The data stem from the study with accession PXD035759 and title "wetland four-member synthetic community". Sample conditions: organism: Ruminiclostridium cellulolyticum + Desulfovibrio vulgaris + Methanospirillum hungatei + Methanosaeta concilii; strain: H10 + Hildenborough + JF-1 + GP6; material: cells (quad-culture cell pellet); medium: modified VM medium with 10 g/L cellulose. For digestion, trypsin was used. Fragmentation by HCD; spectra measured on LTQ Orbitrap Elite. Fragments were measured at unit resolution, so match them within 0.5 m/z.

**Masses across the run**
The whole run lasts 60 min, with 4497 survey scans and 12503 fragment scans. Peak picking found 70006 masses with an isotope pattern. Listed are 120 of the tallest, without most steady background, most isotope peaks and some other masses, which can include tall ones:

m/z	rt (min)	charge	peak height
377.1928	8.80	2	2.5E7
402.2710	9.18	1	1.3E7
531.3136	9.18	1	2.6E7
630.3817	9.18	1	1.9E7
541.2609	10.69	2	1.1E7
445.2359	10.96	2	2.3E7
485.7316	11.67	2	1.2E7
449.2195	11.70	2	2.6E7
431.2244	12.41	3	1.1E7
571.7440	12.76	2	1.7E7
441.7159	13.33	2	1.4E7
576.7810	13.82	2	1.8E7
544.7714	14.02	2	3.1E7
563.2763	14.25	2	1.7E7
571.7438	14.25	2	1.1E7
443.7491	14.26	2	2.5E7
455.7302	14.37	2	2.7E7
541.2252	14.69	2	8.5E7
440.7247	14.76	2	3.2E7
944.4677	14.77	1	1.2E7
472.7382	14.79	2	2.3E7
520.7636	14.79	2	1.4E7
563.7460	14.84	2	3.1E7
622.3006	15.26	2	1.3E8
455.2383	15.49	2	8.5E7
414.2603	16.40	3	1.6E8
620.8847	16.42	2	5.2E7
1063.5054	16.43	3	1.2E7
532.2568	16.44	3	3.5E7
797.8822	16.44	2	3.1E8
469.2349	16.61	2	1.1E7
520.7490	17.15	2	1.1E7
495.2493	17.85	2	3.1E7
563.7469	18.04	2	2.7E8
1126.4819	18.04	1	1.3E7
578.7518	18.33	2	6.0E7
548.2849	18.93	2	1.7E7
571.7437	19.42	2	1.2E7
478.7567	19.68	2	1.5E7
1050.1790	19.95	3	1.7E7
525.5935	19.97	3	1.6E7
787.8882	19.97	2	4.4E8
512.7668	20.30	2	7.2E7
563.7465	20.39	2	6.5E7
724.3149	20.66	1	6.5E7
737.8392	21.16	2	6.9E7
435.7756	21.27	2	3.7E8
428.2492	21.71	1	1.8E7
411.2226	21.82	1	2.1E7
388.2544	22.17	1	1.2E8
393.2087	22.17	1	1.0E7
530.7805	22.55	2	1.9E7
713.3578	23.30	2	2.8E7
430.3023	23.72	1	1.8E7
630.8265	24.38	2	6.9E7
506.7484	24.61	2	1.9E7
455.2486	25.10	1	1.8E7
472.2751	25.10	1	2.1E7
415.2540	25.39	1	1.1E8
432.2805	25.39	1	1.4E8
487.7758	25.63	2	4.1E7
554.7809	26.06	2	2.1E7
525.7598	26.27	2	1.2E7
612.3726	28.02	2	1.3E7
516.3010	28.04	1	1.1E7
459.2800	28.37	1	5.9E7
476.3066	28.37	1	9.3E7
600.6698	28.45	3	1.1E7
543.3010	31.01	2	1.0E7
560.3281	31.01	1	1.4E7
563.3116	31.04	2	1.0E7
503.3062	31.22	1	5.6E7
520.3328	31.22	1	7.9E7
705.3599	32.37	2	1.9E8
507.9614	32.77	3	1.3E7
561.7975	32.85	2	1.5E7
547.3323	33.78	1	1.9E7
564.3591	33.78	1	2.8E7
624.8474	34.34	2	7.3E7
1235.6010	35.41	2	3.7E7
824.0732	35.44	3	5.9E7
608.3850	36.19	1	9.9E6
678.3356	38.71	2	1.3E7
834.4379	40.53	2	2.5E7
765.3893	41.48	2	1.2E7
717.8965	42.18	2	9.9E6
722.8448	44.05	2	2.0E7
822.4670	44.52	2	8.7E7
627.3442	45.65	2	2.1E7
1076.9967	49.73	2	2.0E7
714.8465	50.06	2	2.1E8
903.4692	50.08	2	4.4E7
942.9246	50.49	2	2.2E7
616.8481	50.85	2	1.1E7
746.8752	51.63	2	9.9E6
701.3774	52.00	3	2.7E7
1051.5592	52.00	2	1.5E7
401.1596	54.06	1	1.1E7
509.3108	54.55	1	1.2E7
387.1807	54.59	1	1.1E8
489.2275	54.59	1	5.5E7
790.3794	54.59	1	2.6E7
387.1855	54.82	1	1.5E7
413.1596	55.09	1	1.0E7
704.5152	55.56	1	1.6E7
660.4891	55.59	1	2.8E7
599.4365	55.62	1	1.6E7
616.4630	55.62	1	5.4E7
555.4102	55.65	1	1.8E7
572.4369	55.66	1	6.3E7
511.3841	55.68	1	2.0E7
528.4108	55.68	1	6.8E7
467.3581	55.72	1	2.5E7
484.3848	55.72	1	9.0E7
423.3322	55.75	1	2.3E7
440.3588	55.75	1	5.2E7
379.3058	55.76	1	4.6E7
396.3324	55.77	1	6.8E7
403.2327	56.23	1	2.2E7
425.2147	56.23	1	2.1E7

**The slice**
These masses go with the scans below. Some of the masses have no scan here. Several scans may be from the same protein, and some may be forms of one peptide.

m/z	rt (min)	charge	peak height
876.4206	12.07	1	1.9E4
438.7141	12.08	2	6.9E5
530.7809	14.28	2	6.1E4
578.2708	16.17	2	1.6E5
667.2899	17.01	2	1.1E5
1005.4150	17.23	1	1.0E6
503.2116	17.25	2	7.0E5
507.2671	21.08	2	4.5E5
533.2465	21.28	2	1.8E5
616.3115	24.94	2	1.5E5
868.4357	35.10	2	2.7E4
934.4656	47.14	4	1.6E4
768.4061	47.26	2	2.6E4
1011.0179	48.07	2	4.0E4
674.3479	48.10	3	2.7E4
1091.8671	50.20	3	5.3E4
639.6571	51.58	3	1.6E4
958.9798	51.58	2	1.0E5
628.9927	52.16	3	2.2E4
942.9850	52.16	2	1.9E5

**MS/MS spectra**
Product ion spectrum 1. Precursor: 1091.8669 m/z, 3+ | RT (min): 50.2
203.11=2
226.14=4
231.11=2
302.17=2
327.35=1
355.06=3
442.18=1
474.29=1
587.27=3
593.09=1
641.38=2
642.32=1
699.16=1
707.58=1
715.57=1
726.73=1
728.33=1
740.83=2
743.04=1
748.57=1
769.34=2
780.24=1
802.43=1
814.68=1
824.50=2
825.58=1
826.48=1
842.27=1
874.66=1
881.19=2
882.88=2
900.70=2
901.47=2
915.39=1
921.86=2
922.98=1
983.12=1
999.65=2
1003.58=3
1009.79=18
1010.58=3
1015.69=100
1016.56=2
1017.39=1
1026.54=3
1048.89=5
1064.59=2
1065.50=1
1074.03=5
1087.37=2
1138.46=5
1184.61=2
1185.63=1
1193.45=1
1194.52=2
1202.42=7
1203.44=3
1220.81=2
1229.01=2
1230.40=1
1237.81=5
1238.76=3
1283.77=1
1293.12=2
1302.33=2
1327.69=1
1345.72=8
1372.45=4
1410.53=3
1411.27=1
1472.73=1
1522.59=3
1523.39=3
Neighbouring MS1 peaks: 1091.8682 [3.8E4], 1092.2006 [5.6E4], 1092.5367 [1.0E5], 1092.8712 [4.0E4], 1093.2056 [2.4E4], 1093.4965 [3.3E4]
Proposed peptide: MVPQESQAQEQPVFDYLVANVGKKPGMPAD - good, 90%
Protein: Pyruvate:ferredoxin oxidoreductase (Ccel_0016, B8I3S7)
Explained peaks:
1009.79  y19²⁺
1202.42  y22²⁺
1237.81  y23²⁺
1074.03  y20²⁺
587.27  y6
1522.59  y28²⁺
302.17  y3
1064.59  y20-H2O²⁺

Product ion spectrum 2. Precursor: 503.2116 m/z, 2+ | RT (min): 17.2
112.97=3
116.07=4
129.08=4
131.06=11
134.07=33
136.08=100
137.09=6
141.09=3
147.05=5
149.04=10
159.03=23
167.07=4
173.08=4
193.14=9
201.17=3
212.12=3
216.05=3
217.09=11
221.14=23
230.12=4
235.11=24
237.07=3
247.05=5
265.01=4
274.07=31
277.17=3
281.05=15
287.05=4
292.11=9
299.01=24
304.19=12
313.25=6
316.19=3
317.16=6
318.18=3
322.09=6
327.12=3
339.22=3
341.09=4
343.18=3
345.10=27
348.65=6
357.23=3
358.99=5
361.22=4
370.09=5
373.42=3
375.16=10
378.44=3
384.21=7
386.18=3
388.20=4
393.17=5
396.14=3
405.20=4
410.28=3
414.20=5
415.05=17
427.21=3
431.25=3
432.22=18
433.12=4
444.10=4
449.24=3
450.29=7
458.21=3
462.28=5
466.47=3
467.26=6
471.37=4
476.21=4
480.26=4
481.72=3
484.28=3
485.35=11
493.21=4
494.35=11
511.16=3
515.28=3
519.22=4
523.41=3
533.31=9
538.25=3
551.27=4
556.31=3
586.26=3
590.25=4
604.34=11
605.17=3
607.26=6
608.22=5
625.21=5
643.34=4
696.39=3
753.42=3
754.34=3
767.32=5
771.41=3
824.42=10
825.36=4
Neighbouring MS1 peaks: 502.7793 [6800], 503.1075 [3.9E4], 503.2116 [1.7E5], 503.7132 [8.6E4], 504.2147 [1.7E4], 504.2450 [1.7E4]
Proposed peptide: YGYTASAGTD - firm, 99%
Protein: Peptidase C39-like domain-containing protein (Ccel_2796, B8I7M2)
Explained peaks:
134.07  y1
274.07  y3-H2O
345.10  y4-H2O
235.11  y2
221.14  b2
432.22  y5-H2O
494.35  parent-H2O²⁺
217.09  y2-H2O
604.34  y7-H2O
485.35  b4
824.42  y9-H2O
292.11  y3
193.14  a2
450.29  y5
384.21  b3
467.26  b4-H2O
767.32  y8-H2O
825.36  y9-H2O+i
116.07  y1-H2O
643.34  b6
433.12  y5-H2O+i
696.39  b7-H2O
753.42  b8-H2O
538.25  b5-H2O
556.31  b5
605.17  y7-H2O+i
771.41  b8

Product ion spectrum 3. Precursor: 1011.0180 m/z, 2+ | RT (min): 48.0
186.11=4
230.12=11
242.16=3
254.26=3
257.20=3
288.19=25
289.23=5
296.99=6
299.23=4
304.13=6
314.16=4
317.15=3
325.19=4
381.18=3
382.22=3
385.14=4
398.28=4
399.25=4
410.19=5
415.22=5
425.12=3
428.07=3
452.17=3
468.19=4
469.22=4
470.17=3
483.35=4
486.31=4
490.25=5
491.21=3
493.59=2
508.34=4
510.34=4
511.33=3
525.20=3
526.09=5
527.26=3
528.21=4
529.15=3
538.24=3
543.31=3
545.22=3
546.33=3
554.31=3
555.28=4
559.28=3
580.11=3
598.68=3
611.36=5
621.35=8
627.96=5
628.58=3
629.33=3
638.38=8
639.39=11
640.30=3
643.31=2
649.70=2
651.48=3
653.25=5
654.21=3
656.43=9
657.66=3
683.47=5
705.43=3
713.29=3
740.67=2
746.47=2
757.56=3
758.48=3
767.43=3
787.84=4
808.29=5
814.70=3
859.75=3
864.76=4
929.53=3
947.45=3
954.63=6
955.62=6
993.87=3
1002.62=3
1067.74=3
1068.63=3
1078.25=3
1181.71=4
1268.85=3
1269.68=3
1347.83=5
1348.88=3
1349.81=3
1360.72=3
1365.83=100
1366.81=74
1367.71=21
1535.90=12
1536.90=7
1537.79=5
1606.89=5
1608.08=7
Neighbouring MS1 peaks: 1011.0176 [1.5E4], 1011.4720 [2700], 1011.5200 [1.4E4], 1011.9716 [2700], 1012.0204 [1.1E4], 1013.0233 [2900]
Proposed peptide: TQGQAGIPSNISTLYSDIR - firm, 99%
Protein: Peptidase C39-like domain-containing protein (Ccel_2796, B8I7M2)
Explained peaks:
1365.83  y12
1366.81  y12+i
288.19  y2
1535.90  y14
230.12  b2
639.39  b7-NH3
656.43  b7
638.38  b7-H2O
1536.90  y14+i
1608.08  y15+i
1606.89  y15
490.25  y4
1347.83  y12-H2O
415.22  b4
1181.71  y10
486.31  b5
468.19  b5-H2O
398.28  b4-NH3
543.31  b6
1268.85  y11
1269.68  y11+i
640.30  b7-NH3+i

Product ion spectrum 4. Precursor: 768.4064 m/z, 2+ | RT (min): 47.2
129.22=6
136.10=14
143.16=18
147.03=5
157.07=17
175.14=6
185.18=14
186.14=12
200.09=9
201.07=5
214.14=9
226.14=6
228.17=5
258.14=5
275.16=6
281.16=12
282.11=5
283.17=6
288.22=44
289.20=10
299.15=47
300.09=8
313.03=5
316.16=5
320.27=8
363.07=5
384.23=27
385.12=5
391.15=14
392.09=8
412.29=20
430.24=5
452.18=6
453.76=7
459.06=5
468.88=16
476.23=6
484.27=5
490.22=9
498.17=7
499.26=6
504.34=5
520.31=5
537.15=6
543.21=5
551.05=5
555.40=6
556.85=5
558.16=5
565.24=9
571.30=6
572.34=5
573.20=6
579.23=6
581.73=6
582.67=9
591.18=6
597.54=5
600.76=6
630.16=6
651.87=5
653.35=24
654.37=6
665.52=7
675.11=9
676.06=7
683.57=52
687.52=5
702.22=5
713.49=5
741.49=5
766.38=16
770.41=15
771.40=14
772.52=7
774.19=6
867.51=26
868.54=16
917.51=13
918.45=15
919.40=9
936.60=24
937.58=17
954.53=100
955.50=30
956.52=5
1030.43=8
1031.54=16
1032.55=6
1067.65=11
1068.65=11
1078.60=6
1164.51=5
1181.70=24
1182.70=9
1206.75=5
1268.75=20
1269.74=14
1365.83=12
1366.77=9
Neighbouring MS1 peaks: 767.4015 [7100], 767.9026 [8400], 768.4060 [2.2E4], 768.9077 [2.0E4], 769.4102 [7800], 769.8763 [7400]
Relative to scan 3, this peptide measures about 485.22 Da lighter. The peaks in common include that scan's y2, y4, y10, y11 and y12.
Proposed peptide: GIPSNISTLYSDIR - firm, 99%
Protein: Peptidase C39-like domain-containing protein (Ccel_2796, B8I7M2)
Explained peaks:
954.53  y8
683.57  y12²⁺
288.22  y2
955.50  y8+i
867.51  y7
653.35  y5
936.60  y8-H2O
1181.70  y10
1268.75  y11
143.16  a2
157.07  y1-H2O
937.58  y8-H2O+i
766.38  y6
868.54  y7+i
468.88  y8-H2O²⁺
770.41  b8
1269.74  y11+i
136.10  imm(Y)
1365.83  y12
1067.65  y9
1182.70  y10+i
565.24  b6-NH3
1366.77  y12+i
490.22  y4
452.18  b5-NH3
175.14  y1
654.37  y5+i
1164.51  y10-NH3

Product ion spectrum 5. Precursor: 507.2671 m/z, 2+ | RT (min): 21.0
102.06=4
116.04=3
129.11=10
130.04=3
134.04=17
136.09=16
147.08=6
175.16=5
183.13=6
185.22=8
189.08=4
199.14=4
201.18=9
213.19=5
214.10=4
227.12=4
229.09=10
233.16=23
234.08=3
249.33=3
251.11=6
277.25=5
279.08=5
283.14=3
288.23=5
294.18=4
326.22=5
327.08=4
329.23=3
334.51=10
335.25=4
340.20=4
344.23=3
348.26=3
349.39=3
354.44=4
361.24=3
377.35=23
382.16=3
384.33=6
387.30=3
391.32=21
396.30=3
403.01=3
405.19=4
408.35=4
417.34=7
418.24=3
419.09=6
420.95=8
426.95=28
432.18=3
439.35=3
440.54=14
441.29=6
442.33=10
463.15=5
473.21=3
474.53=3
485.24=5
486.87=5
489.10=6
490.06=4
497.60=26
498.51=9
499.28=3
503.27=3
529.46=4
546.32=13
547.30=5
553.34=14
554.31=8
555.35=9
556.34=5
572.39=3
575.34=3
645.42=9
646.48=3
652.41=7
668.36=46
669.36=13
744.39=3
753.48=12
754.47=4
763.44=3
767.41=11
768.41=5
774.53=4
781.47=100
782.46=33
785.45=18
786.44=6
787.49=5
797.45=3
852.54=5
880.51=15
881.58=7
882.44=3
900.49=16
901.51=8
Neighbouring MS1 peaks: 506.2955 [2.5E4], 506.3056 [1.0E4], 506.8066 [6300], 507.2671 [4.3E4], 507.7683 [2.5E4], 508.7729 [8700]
Proposed peptide: LDGRPELVD - firm, 99%
Protein: Pyruvate:ferredoxin oxidoreductase (Ccel_0016, B8I3S7)
Explained peaks:
781.47  b7
668.36  b6
782.46  b7+i
233.16  y2
391.32  b7²⁺
785.45  y7
134.04  y1
900.49  y8
880.51  b8
669.36  b6+i
753.48  a7
767.41  y7-H2O
442.33  b4
229.09  b2
201.18  a2
901.51  y8+i
881.58  b8+i
786.44  y7+i
763.44  b7-H2O
572.39  y5
116.04  y1-H2O

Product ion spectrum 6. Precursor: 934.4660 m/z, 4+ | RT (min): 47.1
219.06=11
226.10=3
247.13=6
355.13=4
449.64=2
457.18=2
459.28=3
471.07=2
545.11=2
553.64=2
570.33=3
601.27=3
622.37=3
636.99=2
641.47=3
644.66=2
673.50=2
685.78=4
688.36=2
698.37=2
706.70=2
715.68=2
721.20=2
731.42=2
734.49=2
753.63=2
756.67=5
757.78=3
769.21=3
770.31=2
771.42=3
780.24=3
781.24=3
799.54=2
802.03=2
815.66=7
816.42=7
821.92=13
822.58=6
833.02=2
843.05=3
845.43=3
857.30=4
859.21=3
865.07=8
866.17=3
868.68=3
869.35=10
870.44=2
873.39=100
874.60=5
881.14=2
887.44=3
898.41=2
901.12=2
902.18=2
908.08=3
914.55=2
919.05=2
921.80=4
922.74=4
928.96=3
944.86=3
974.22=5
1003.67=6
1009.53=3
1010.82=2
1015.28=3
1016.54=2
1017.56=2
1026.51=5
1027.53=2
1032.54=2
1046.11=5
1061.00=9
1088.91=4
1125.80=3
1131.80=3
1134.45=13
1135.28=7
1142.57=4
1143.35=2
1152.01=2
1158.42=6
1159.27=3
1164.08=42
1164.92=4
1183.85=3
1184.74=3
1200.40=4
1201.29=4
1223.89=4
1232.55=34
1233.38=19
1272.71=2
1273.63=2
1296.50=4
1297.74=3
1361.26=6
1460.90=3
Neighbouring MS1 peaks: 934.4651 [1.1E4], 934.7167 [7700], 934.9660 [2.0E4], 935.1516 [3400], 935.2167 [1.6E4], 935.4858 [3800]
Proposed peptide: M[Oxidation]VPQESQAQEQPVFDYLVANVGKKPGM[Oxidation]PADTTVK - firm, 98%
Protein: Pyruvate:ferredoxin oxidoreductase (Ccel_0016, B8I3S7)
Explained peaks:
1164.08  b32³⁺
1232.55  y23²⁺
1134.45  y21²⁺
821.92  y23³⁺
219.06  a2
869.35  b8-H2O
1061.00  y20²⁺
865.07  y17²⁺
247.13  b2
1142.57  y11-H2O
601.27  b5
1183.85  y22²⁺
887.44  b8
1032.54  y10
731.42  y7
870.44  b8-H2O+i

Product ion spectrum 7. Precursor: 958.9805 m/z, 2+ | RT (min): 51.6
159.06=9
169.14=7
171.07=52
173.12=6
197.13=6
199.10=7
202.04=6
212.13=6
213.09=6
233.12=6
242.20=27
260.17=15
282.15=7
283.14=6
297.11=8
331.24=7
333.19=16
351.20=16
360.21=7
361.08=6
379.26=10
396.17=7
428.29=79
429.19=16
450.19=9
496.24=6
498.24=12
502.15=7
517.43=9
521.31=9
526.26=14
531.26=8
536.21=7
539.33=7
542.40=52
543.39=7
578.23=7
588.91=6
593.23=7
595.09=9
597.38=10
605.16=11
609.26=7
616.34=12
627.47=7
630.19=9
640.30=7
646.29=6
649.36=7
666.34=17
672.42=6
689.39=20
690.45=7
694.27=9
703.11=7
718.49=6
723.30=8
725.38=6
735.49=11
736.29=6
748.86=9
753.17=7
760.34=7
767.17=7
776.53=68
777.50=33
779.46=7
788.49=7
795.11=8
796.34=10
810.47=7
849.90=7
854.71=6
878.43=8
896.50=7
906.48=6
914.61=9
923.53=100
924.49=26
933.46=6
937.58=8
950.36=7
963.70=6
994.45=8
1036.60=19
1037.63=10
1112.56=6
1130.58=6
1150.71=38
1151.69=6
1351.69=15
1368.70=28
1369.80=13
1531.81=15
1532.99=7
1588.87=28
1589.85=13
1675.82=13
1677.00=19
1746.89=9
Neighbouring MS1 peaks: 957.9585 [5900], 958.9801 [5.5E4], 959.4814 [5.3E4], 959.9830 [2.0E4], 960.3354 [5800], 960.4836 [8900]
Proposed peptide: AVASGYW[Dioxidation]NLFSFNPALK - good, 90%
Protein: Pyruvate:ferredoxin oxidoreductase (Ccel_0016, B8I3S7)
Explained peaks:
923.53  y8
428.29  y4
776.53  y7
542.40  y5
171.07  b2
1150.71  y10
777.50  y7+i
1588.87  y13
1368.70  y11
242.20  b3
924.49  y8+i
689.39  y6
1036.60  y9
429.19  y4+i
260.17  y2
1531.81  y12
1351.69  y11-NH3
1675.82  y14
1589.85  y13+i
1369.80  y11+i
1037.63  y9+i
521.31  a6
1746.89  y15
914.61  y16-H2O²⁺
795.11  y13²⁺
994.45  b9
531.26  b6-H2O
543.39  y5+i
690.45  y6+i
331.24  y3
1532.99  y12+i
672.42  y6-NH3
906.48  y8-NH3
1151.69  y10+i

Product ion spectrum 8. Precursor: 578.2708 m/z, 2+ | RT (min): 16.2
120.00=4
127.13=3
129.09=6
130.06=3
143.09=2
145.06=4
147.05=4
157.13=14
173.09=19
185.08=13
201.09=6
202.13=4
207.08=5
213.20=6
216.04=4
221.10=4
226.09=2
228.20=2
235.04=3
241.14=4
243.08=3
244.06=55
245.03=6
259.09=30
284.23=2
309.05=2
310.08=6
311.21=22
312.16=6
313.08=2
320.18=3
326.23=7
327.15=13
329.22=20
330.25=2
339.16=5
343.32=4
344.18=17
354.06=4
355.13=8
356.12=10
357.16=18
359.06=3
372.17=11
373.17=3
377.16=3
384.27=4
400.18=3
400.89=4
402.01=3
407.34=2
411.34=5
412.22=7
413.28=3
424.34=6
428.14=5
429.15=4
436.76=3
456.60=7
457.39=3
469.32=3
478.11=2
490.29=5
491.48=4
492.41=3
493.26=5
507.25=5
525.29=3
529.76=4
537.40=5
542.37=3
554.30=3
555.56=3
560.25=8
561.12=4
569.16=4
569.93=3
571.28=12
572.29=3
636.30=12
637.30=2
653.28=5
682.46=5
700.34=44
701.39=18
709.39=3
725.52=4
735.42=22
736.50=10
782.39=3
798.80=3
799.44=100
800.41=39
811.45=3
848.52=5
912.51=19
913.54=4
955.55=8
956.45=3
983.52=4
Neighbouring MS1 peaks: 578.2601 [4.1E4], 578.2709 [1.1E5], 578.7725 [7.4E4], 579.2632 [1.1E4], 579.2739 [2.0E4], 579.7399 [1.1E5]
Proposed peptide: GDAIVEM[Oxidation]NYK - firm, 99%
Protein: Pyruvate:ferredoxin oxidoreductase (Ccel_0016, B8I3S7)
Explained peaks:
799.44  y6
244.06  b3
700.34  y5
800.41  y6+i
329.22  a4
912.51  y7
173.09  b2
357.16  b4
701.39  y5+i
571.28  y4
424.34  y3
129.09  y1-H2O
339.16  b4-H2O
216.04  a3
983.52  y8
913.54  y7+i
145.06  a2
572.29  y4+i
782.39  y6-NH3
554.30  y4-NH3
226.09  b3-H2O

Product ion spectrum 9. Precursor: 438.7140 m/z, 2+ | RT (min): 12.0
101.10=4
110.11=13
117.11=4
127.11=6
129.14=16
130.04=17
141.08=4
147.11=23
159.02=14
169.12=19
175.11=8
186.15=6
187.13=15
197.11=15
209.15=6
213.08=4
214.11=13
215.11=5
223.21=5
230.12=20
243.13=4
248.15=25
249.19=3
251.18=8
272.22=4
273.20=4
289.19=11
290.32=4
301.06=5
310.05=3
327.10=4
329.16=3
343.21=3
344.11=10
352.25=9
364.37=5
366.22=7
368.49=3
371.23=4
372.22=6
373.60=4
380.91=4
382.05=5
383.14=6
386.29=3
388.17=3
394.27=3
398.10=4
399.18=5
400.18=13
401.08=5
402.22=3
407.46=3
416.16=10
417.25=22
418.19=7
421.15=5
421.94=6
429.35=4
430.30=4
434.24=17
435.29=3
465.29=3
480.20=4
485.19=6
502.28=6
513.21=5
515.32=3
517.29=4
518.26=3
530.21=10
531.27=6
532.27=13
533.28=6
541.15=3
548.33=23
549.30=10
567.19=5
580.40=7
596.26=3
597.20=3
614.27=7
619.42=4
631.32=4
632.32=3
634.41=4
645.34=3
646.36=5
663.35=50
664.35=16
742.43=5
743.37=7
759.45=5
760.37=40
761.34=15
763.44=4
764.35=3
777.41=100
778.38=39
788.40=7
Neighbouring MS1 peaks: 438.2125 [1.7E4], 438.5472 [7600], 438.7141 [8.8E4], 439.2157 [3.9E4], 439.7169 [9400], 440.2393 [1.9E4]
Proposed peptide: VNDNWTK - firm, 99%
Protein: Peptidase C39-like domain-containing protein (Ccel_2796, B8I7M2)
Explained peaks:
777.41  y6
663.35  y5
760.37  y6-NH3
778.38  y6+i
248.15  y2
147.11  y1
548.33  y4
417.25  y3-NH3
230.12  y2-H2O
130.04  y1-NH3
434.24  y3
664.35  y5+i
129.14  y1-H2O
197.11  b2-NH3
761.34  y6-NH3+i
159.02  imm(W)
214.11  b2
416.16  y3-H2O
549.30  y4+i
418.19  y3-NH3+i
186.15  a2
435.29  y3+i
329.16  b3
645.34  y5-H2O

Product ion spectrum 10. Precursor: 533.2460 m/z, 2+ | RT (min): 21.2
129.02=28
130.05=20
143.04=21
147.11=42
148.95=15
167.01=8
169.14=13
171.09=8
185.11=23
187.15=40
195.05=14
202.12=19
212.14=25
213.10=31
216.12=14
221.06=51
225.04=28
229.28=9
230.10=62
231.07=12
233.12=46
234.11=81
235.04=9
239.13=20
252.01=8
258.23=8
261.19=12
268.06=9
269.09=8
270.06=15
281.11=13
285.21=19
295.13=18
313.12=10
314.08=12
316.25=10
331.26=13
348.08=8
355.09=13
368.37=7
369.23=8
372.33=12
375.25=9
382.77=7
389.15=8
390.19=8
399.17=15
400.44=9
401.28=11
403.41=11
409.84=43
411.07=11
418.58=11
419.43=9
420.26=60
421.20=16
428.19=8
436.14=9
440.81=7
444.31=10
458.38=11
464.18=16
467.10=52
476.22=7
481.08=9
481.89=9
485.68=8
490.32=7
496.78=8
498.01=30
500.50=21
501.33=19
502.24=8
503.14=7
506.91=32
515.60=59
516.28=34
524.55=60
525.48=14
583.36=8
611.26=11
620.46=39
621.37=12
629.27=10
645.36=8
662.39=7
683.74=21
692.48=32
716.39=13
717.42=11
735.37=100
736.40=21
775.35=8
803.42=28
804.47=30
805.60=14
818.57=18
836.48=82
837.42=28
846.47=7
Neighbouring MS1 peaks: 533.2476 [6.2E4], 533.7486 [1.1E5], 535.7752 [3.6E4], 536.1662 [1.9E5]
Proposed peptide: DNTDSIWSK - firm, 99%
Protein: Peptidase C39-like domain-containing protein (Ccel_2796, B8I7M2)
Explained peaks:
735.37  y6
836.48  y7
234.11  y2
230.10  b2
524.55  parent-H2O²⁺
420.26  y3
147.11  y1
620.46  y5
213.10  b2-NH3
837.42  y7+i
212.14  b2-H2O
736.40  y6+i
202.12  a2
421.20  y3+i
216.12  y2-H2O
331.26  b3
314.08  b3-NH3
621.37  y5+i
313.12  b3-H2O
629.27  b6-NH3
428.19  b4-H2O
368.37  y6²⁺

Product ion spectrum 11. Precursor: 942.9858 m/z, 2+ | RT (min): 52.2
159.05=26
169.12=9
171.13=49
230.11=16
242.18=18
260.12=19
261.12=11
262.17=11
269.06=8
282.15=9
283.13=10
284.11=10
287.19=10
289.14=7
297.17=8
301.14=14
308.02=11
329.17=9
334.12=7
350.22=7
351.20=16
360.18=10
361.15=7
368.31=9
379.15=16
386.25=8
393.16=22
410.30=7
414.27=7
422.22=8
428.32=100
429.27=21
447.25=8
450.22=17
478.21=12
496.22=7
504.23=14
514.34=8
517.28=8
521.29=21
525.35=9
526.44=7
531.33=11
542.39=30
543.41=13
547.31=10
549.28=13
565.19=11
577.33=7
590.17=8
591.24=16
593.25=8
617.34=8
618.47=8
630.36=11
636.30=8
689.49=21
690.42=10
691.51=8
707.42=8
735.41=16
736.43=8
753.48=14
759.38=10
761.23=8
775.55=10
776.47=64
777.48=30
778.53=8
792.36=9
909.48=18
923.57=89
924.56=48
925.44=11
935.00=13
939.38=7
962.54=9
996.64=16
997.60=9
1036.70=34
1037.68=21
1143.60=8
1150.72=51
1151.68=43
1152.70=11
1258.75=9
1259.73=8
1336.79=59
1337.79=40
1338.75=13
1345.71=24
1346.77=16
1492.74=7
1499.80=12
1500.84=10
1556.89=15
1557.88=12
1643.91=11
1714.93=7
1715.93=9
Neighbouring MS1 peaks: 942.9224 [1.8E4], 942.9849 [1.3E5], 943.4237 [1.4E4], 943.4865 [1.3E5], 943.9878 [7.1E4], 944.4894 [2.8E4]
Compared with scan 7, this peptide measures about 31.99 Da lighter. Recurring here: scan 7's y2, y4, y5, y6, y7, y8, y9 and y10. Shifted by that mass: that scan's b9 to 962.54, y11 to 1336.79, y12 to 1499.80, y13 to 1556.89, y14 to 1643.91.
Proposed peptide: AVASGYWNLFSFNPALK - firm, 99%
Protein: Pyruvate:ferredoxin oxidoreductase (Ccel_0016, B8I3S7)
Explained peaks:
428.32  y4
923.57  y8
776.47  y7
1336.79  y11
1150.72  y10
171.13  b2
924.56  y8+i
1151.68  y10+i
1337.79  y11+i
1036.70  y9
777.48  y7+i
542.39  y5
159.05  imm(W)
689.49  y6
1037.68  y9+i
521.29  a6
429.27  y4+i
260.12  y2
242.18  b3
735.41  b7
1556.89  y13
549.28  b6
543.41  y5+i
1557.88  y13+i
1499.80  y12
531.33  b6-H2O
1643.91  y14
1500.84  y12+i
690.42  y6+i
368.31  b5-H2O
1715.93  y15+i
329.17  b4
962.54  b9
525.35  y5-NH3
386.25  b5
707.42  a7
736.43  b7+i
1714.93  y15
410.30  y4-H2O

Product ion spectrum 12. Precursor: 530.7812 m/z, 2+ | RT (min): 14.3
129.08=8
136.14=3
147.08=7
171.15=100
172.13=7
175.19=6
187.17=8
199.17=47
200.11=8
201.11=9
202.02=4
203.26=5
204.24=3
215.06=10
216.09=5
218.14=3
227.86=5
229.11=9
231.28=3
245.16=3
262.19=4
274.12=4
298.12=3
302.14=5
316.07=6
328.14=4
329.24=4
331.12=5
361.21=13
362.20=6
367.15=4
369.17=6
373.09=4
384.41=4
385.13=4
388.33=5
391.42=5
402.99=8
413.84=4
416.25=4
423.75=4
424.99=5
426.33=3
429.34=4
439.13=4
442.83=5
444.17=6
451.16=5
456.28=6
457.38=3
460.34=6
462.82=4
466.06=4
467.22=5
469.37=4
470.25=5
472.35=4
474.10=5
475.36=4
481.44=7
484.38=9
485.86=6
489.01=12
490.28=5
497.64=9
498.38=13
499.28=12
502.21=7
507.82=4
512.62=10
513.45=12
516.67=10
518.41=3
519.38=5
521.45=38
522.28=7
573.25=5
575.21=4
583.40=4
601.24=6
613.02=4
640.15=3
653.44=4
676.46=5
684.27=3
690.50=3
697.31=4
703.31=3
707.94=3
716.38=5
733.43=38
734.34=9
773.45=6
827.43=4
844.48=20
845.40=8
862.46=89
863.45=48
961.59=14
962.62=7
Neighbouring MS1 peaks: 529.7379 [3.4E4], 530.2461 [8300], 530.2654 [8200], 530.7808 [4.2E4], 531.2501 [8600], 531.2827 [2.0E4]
Proposed peptide: VVEGTDVVDK - firm, 99%
Protein: Peptidyl-prolyl cis-trans isomerase (ppiB-2, Q72AW7, Nitratidesulfovibrio vulgaris)
Explained peaks:
171.15  a2
862.46  y8
863.45  y8+i
199.17  b2
521.45  parent-H2O²⁺
733.43  y7
844.48  y8-H2O
961.59  y9
361.21  y3
734.34  y7+i
962.62  y9+i
147.08  y1
601.24  b6
460.34  y4
716.38  y7-NH3
676.46  y6
262.19  y2
583.40  b6-H2O
328.14  b3
245.16  y2-NH3

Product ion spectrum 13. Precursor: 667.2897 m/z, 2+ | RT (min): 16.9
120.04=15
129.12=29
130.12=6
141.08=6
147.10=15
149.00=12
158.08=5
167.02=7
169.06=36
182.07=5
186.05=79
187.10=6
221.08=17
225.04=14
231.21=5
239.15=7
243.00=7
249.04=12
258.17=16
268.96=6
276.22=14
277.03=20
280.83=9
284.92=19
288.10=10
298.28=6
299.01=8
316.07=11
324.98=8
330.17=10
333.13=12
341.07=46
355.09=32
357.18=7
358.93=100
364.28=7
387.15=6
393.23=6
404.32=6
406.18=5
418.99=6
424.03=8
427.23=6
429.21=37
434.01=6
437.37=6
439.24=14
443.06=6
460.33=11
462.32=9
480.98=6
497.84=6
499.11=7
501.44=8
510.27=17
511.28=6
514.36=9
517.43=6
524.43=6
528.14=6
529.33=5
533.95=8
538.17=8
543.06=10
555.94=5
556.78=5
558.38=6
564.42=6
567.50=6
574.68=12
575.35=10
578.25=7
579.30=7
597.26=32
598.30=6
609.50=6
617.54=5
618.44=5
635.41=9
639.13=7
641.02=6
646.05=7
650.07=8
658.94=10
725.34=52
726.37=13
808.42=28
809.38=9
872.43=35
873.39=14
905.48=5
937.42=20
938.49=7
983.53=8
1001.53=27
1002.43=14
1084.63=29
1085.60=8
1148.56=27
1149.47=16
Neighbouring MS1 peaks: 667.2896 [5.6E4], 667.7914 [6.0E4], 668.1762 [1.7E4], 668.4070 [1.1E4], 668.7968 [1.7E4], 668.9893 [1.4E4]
Proposed peptide: GQFEM[Oxidation]GASAYEK - firm, 99%
Protein: Pyruvate:ferredoxin oxidoreductase (Ccel_0016, B8I3S7)
Explained peaks:
186.05  b2
725.34  y7
169.06  b2-NH3
872.43  y8
597.26  y5
129.12  y1-H2O
1001.53  y9
1148.56  y10
510.27  y4
1149.47  y10+i
258.17  y2-H2O
120.04  imm(F)
147.10  y1
276.22  y2
1002.43  y9+i
439.24  y3
873.39  y8+i
726.37  y7+i
333.13  b3
574.68  y10²⁺
316.07  b3-NH3
462.32  b4
983.53  y9-H2O
579.30  y5-H2O
598.30  y5+i
511.28  y4+i
158.08  a2

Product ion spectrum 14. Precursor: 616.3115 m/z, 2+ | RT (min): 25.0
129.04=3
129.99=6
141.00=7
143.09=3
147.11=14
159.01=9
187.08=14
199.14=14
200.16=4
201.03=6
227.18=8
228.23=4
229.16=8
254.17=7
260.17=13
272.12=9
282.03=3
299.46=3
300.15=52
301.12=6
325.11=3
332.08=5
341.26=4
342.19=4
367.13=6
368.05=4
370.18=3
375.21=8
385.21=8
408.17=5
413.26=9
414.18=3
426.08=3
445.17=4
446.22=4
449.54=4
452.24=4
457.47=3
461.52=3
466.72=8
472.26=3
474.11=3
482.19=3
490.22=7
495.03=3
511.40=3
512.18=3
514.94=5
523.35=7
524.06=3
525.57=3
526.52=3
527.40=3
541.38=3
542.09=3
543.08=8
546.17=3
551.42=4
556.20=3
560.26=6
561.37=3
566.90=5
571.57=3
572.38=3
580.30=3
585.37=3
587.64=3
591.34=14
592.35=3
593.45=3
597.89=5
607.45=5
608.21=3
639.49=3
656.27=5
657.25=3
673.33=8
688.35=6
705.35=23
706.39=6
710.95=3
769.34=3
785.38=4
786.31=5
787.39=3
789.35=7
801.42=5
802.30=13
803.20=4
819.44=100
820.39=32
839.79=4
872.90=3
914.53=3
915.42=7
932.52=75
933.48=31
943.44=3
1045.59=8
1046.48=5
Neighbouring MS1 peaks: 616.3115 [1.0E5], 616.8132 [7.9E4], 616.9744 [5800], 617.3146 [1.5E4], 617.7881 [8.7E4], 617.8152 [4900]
Proposed peptide: ADILNNTDDIK - firm, 99%
Protein: Small GTP-binding protein (Ccel_3103, B8I069)
Explained peaks:
819.44  y7
932.52  y8
300.15  b3
820.39  y7+i
933.48  y8+i
705.35  y6
591.34  y5
187.08  b2
147.11  y1
802.30  y7-NH3
260.17  y2
272.12  a3
159.01  a2
413.26  b4
375.21  y3
1045.59  y9
385.21  a4
915.42  y8-NH3
490.22  y4
706.39  y6+i
688.35  y6-NH3
801.42  y7-H2O
1046.48  y9+i
803.20  y7-NH3+i
414.18  b4+i
914.53  y8-H2O
592.35  y5+i
472.26  y4-H2O

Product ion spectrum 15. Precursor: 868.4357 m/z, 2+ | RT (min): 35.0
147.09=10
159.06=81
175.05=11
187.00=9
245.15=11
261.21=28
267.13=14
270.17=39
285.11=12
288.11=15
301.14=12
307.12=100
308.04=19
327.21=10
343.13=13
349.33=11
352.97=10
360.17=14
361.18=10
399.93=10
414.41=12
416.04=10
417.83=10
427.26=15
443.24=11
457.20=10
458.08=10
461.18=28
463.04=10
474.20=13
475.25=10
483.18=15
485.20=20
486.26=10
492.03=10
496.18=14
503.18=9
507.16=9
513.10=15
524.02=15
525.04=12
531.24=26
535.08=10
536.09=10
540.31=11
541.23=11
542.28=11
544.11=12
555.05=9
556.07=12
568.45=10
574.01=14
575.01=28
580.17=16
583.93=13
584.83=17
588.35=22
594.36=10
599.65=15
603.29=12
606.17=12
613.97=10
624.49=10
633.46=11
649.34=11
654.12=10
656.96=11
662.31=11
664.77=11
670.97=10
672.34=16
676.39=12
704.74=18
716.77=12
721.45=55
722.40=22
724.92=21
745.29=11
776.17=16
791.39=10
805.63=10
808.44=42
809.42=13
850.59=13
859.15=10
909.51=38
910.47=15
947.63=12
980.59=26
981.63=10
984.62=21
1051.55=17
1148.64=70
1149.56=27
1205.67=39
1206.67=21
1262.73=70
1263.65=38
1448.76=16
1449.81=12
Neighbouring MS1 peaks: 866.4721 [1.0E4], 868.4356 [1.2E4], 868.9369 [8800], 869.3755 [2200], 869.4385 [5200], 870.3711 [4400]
Proposed peptide: SSIWGGPAATSPYTVNK - firm, 99%
Protein: Pyruvate:ferredoxin oxidoreductase (Ccel_0016, B8I3S7)
Explained peaks:
159.06  imm(W)
1262.73  y13
1148.64  y11
721.45  y6
808.44  y7
1205.67  y12
270.17  b3-H2O
909.51  y8
1263.65  y13+i
261.21  y2
461.18  y4
575.01  y11²⁺
1149.56  y11+i
531.24  b5
980.59  y9
588.35  b6
722.40  y6+i
1206.67  y12+i
724.92  y14²⁺
1051.55  y10
1448.76  y14
288.11  b3
360.17  y3
474.20  b4
1449.81  y14+i
175.05  b2
147.09  a2 or y1
981.63  y9+i
624.49  y5

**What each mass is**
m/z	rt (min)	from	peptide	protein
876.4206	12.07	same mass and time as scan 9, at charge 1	VNDNWTK	Peptidase C39-like domain-containing protein (B8I7M2)
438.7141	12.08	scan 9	VNDNWTK	Peptidase C39-like domain-containing protein (B8I7M2)
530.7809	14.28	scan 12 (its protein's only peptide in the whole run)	VVEGTDVVDK	ppiB-2 (rests on one peptide)
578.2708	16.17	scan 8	GDAIVEM[Oxidation]NYK	Pyruvate:ferredoxin oxidoreductase (B8I3S7)
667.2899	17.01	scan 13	GQFEM[Oxidation]GASAYEK	Pyruvate:ferredoxin oxidoreductase (B8I3S7)
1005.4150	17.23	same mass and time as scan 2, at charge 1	YGYTASAGTD	Peptidase C39-like domain-containing protein (B8I7M2)
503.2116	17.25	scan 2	YGYTASAGTD	Peptidase C39-like domain-containing protein (B8I7M2)
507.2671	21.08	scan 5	LDGRPELVD	Pyruvate:ferredoxin oxidoreductase (B8I3S7)
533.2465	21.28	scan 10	DNTDSIWSK	Peptidase C39-like domain-containing protein (B8I7M2)
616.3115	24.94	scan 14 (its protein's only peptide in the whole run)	ADILNNTDDIK	Small GTP-binding protein (B8I069) (rests on one peptide)
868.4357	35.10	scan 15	SSIWGGPAATSPYTVNK	Pyruvate:ferredoxin oxidoreductase (B8I3S7)
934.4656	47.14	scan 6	M[Oxidation]VPQESQAQEQPVFDYLVANVGKKPGM[Oxidation]PADTTVK	Pyruvate:ferredoxin oxidoreductase (B8I3S7)
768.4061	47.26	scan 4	GIPSNISTLYSDIR	Peptidase C39-like domain-containing protein (B8I7M2)
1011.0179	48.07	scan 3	TQGQAGIPSNISTLYSDIR	Peptidase C39-like domain-containing protein (B8I7M2)
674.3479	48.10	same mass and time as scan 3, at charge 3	TQGQAGIPSNISTLYSDIR	Peptidase C39-like domain-containing protein (B8I7M2)
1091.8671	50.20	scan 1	MVPQESQAQEQPVFDYLVANVGKKPGMPAD	Pyruvate:ferredoxin oxidoreductase (B8I3S7)
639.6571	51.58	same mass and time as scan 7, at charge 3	AVASGYW[Dioxidation]NLFSFNPALK	Pyruvate:ferredoxin oxidoreductase (B8I3S7)
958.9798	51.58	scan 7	AVASGYW[Dioxidation]NLFSFNPALK	Pyruvate:ferredoxin oxidoreductase (B8I3S7)
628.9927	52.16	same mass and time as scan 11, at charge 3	AVASGYWNLFSFNPALK	Pyruvate:ferredoxin oxidoreductase (B8I3S7)
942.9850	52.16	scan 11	AVASGYWNLFSFNPALK	Pyruvate:ferredoxin oxidoreductase (B8I3S7)

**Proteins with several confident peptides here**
- Scans 1, 5, 6, 7, 8, 11, 13 and 15: 7 peptides of Pyruvate:ferredoxin oxidoreductase (Ccel_0016, B8I3S7). These scans cover residues 596-605, 635-643, 671-682, 771-804, 848-864 and 1102-1118 of its 1183 residues.
- Scans 2, 3, 4, 9 and 10: 5 peptides of Peptidase C39-like domain-containing protein (Ccel_2796, B8I7M2). These scans cover residues 51-59, 260-278, 284-293 and 373-379 of its 403 residues.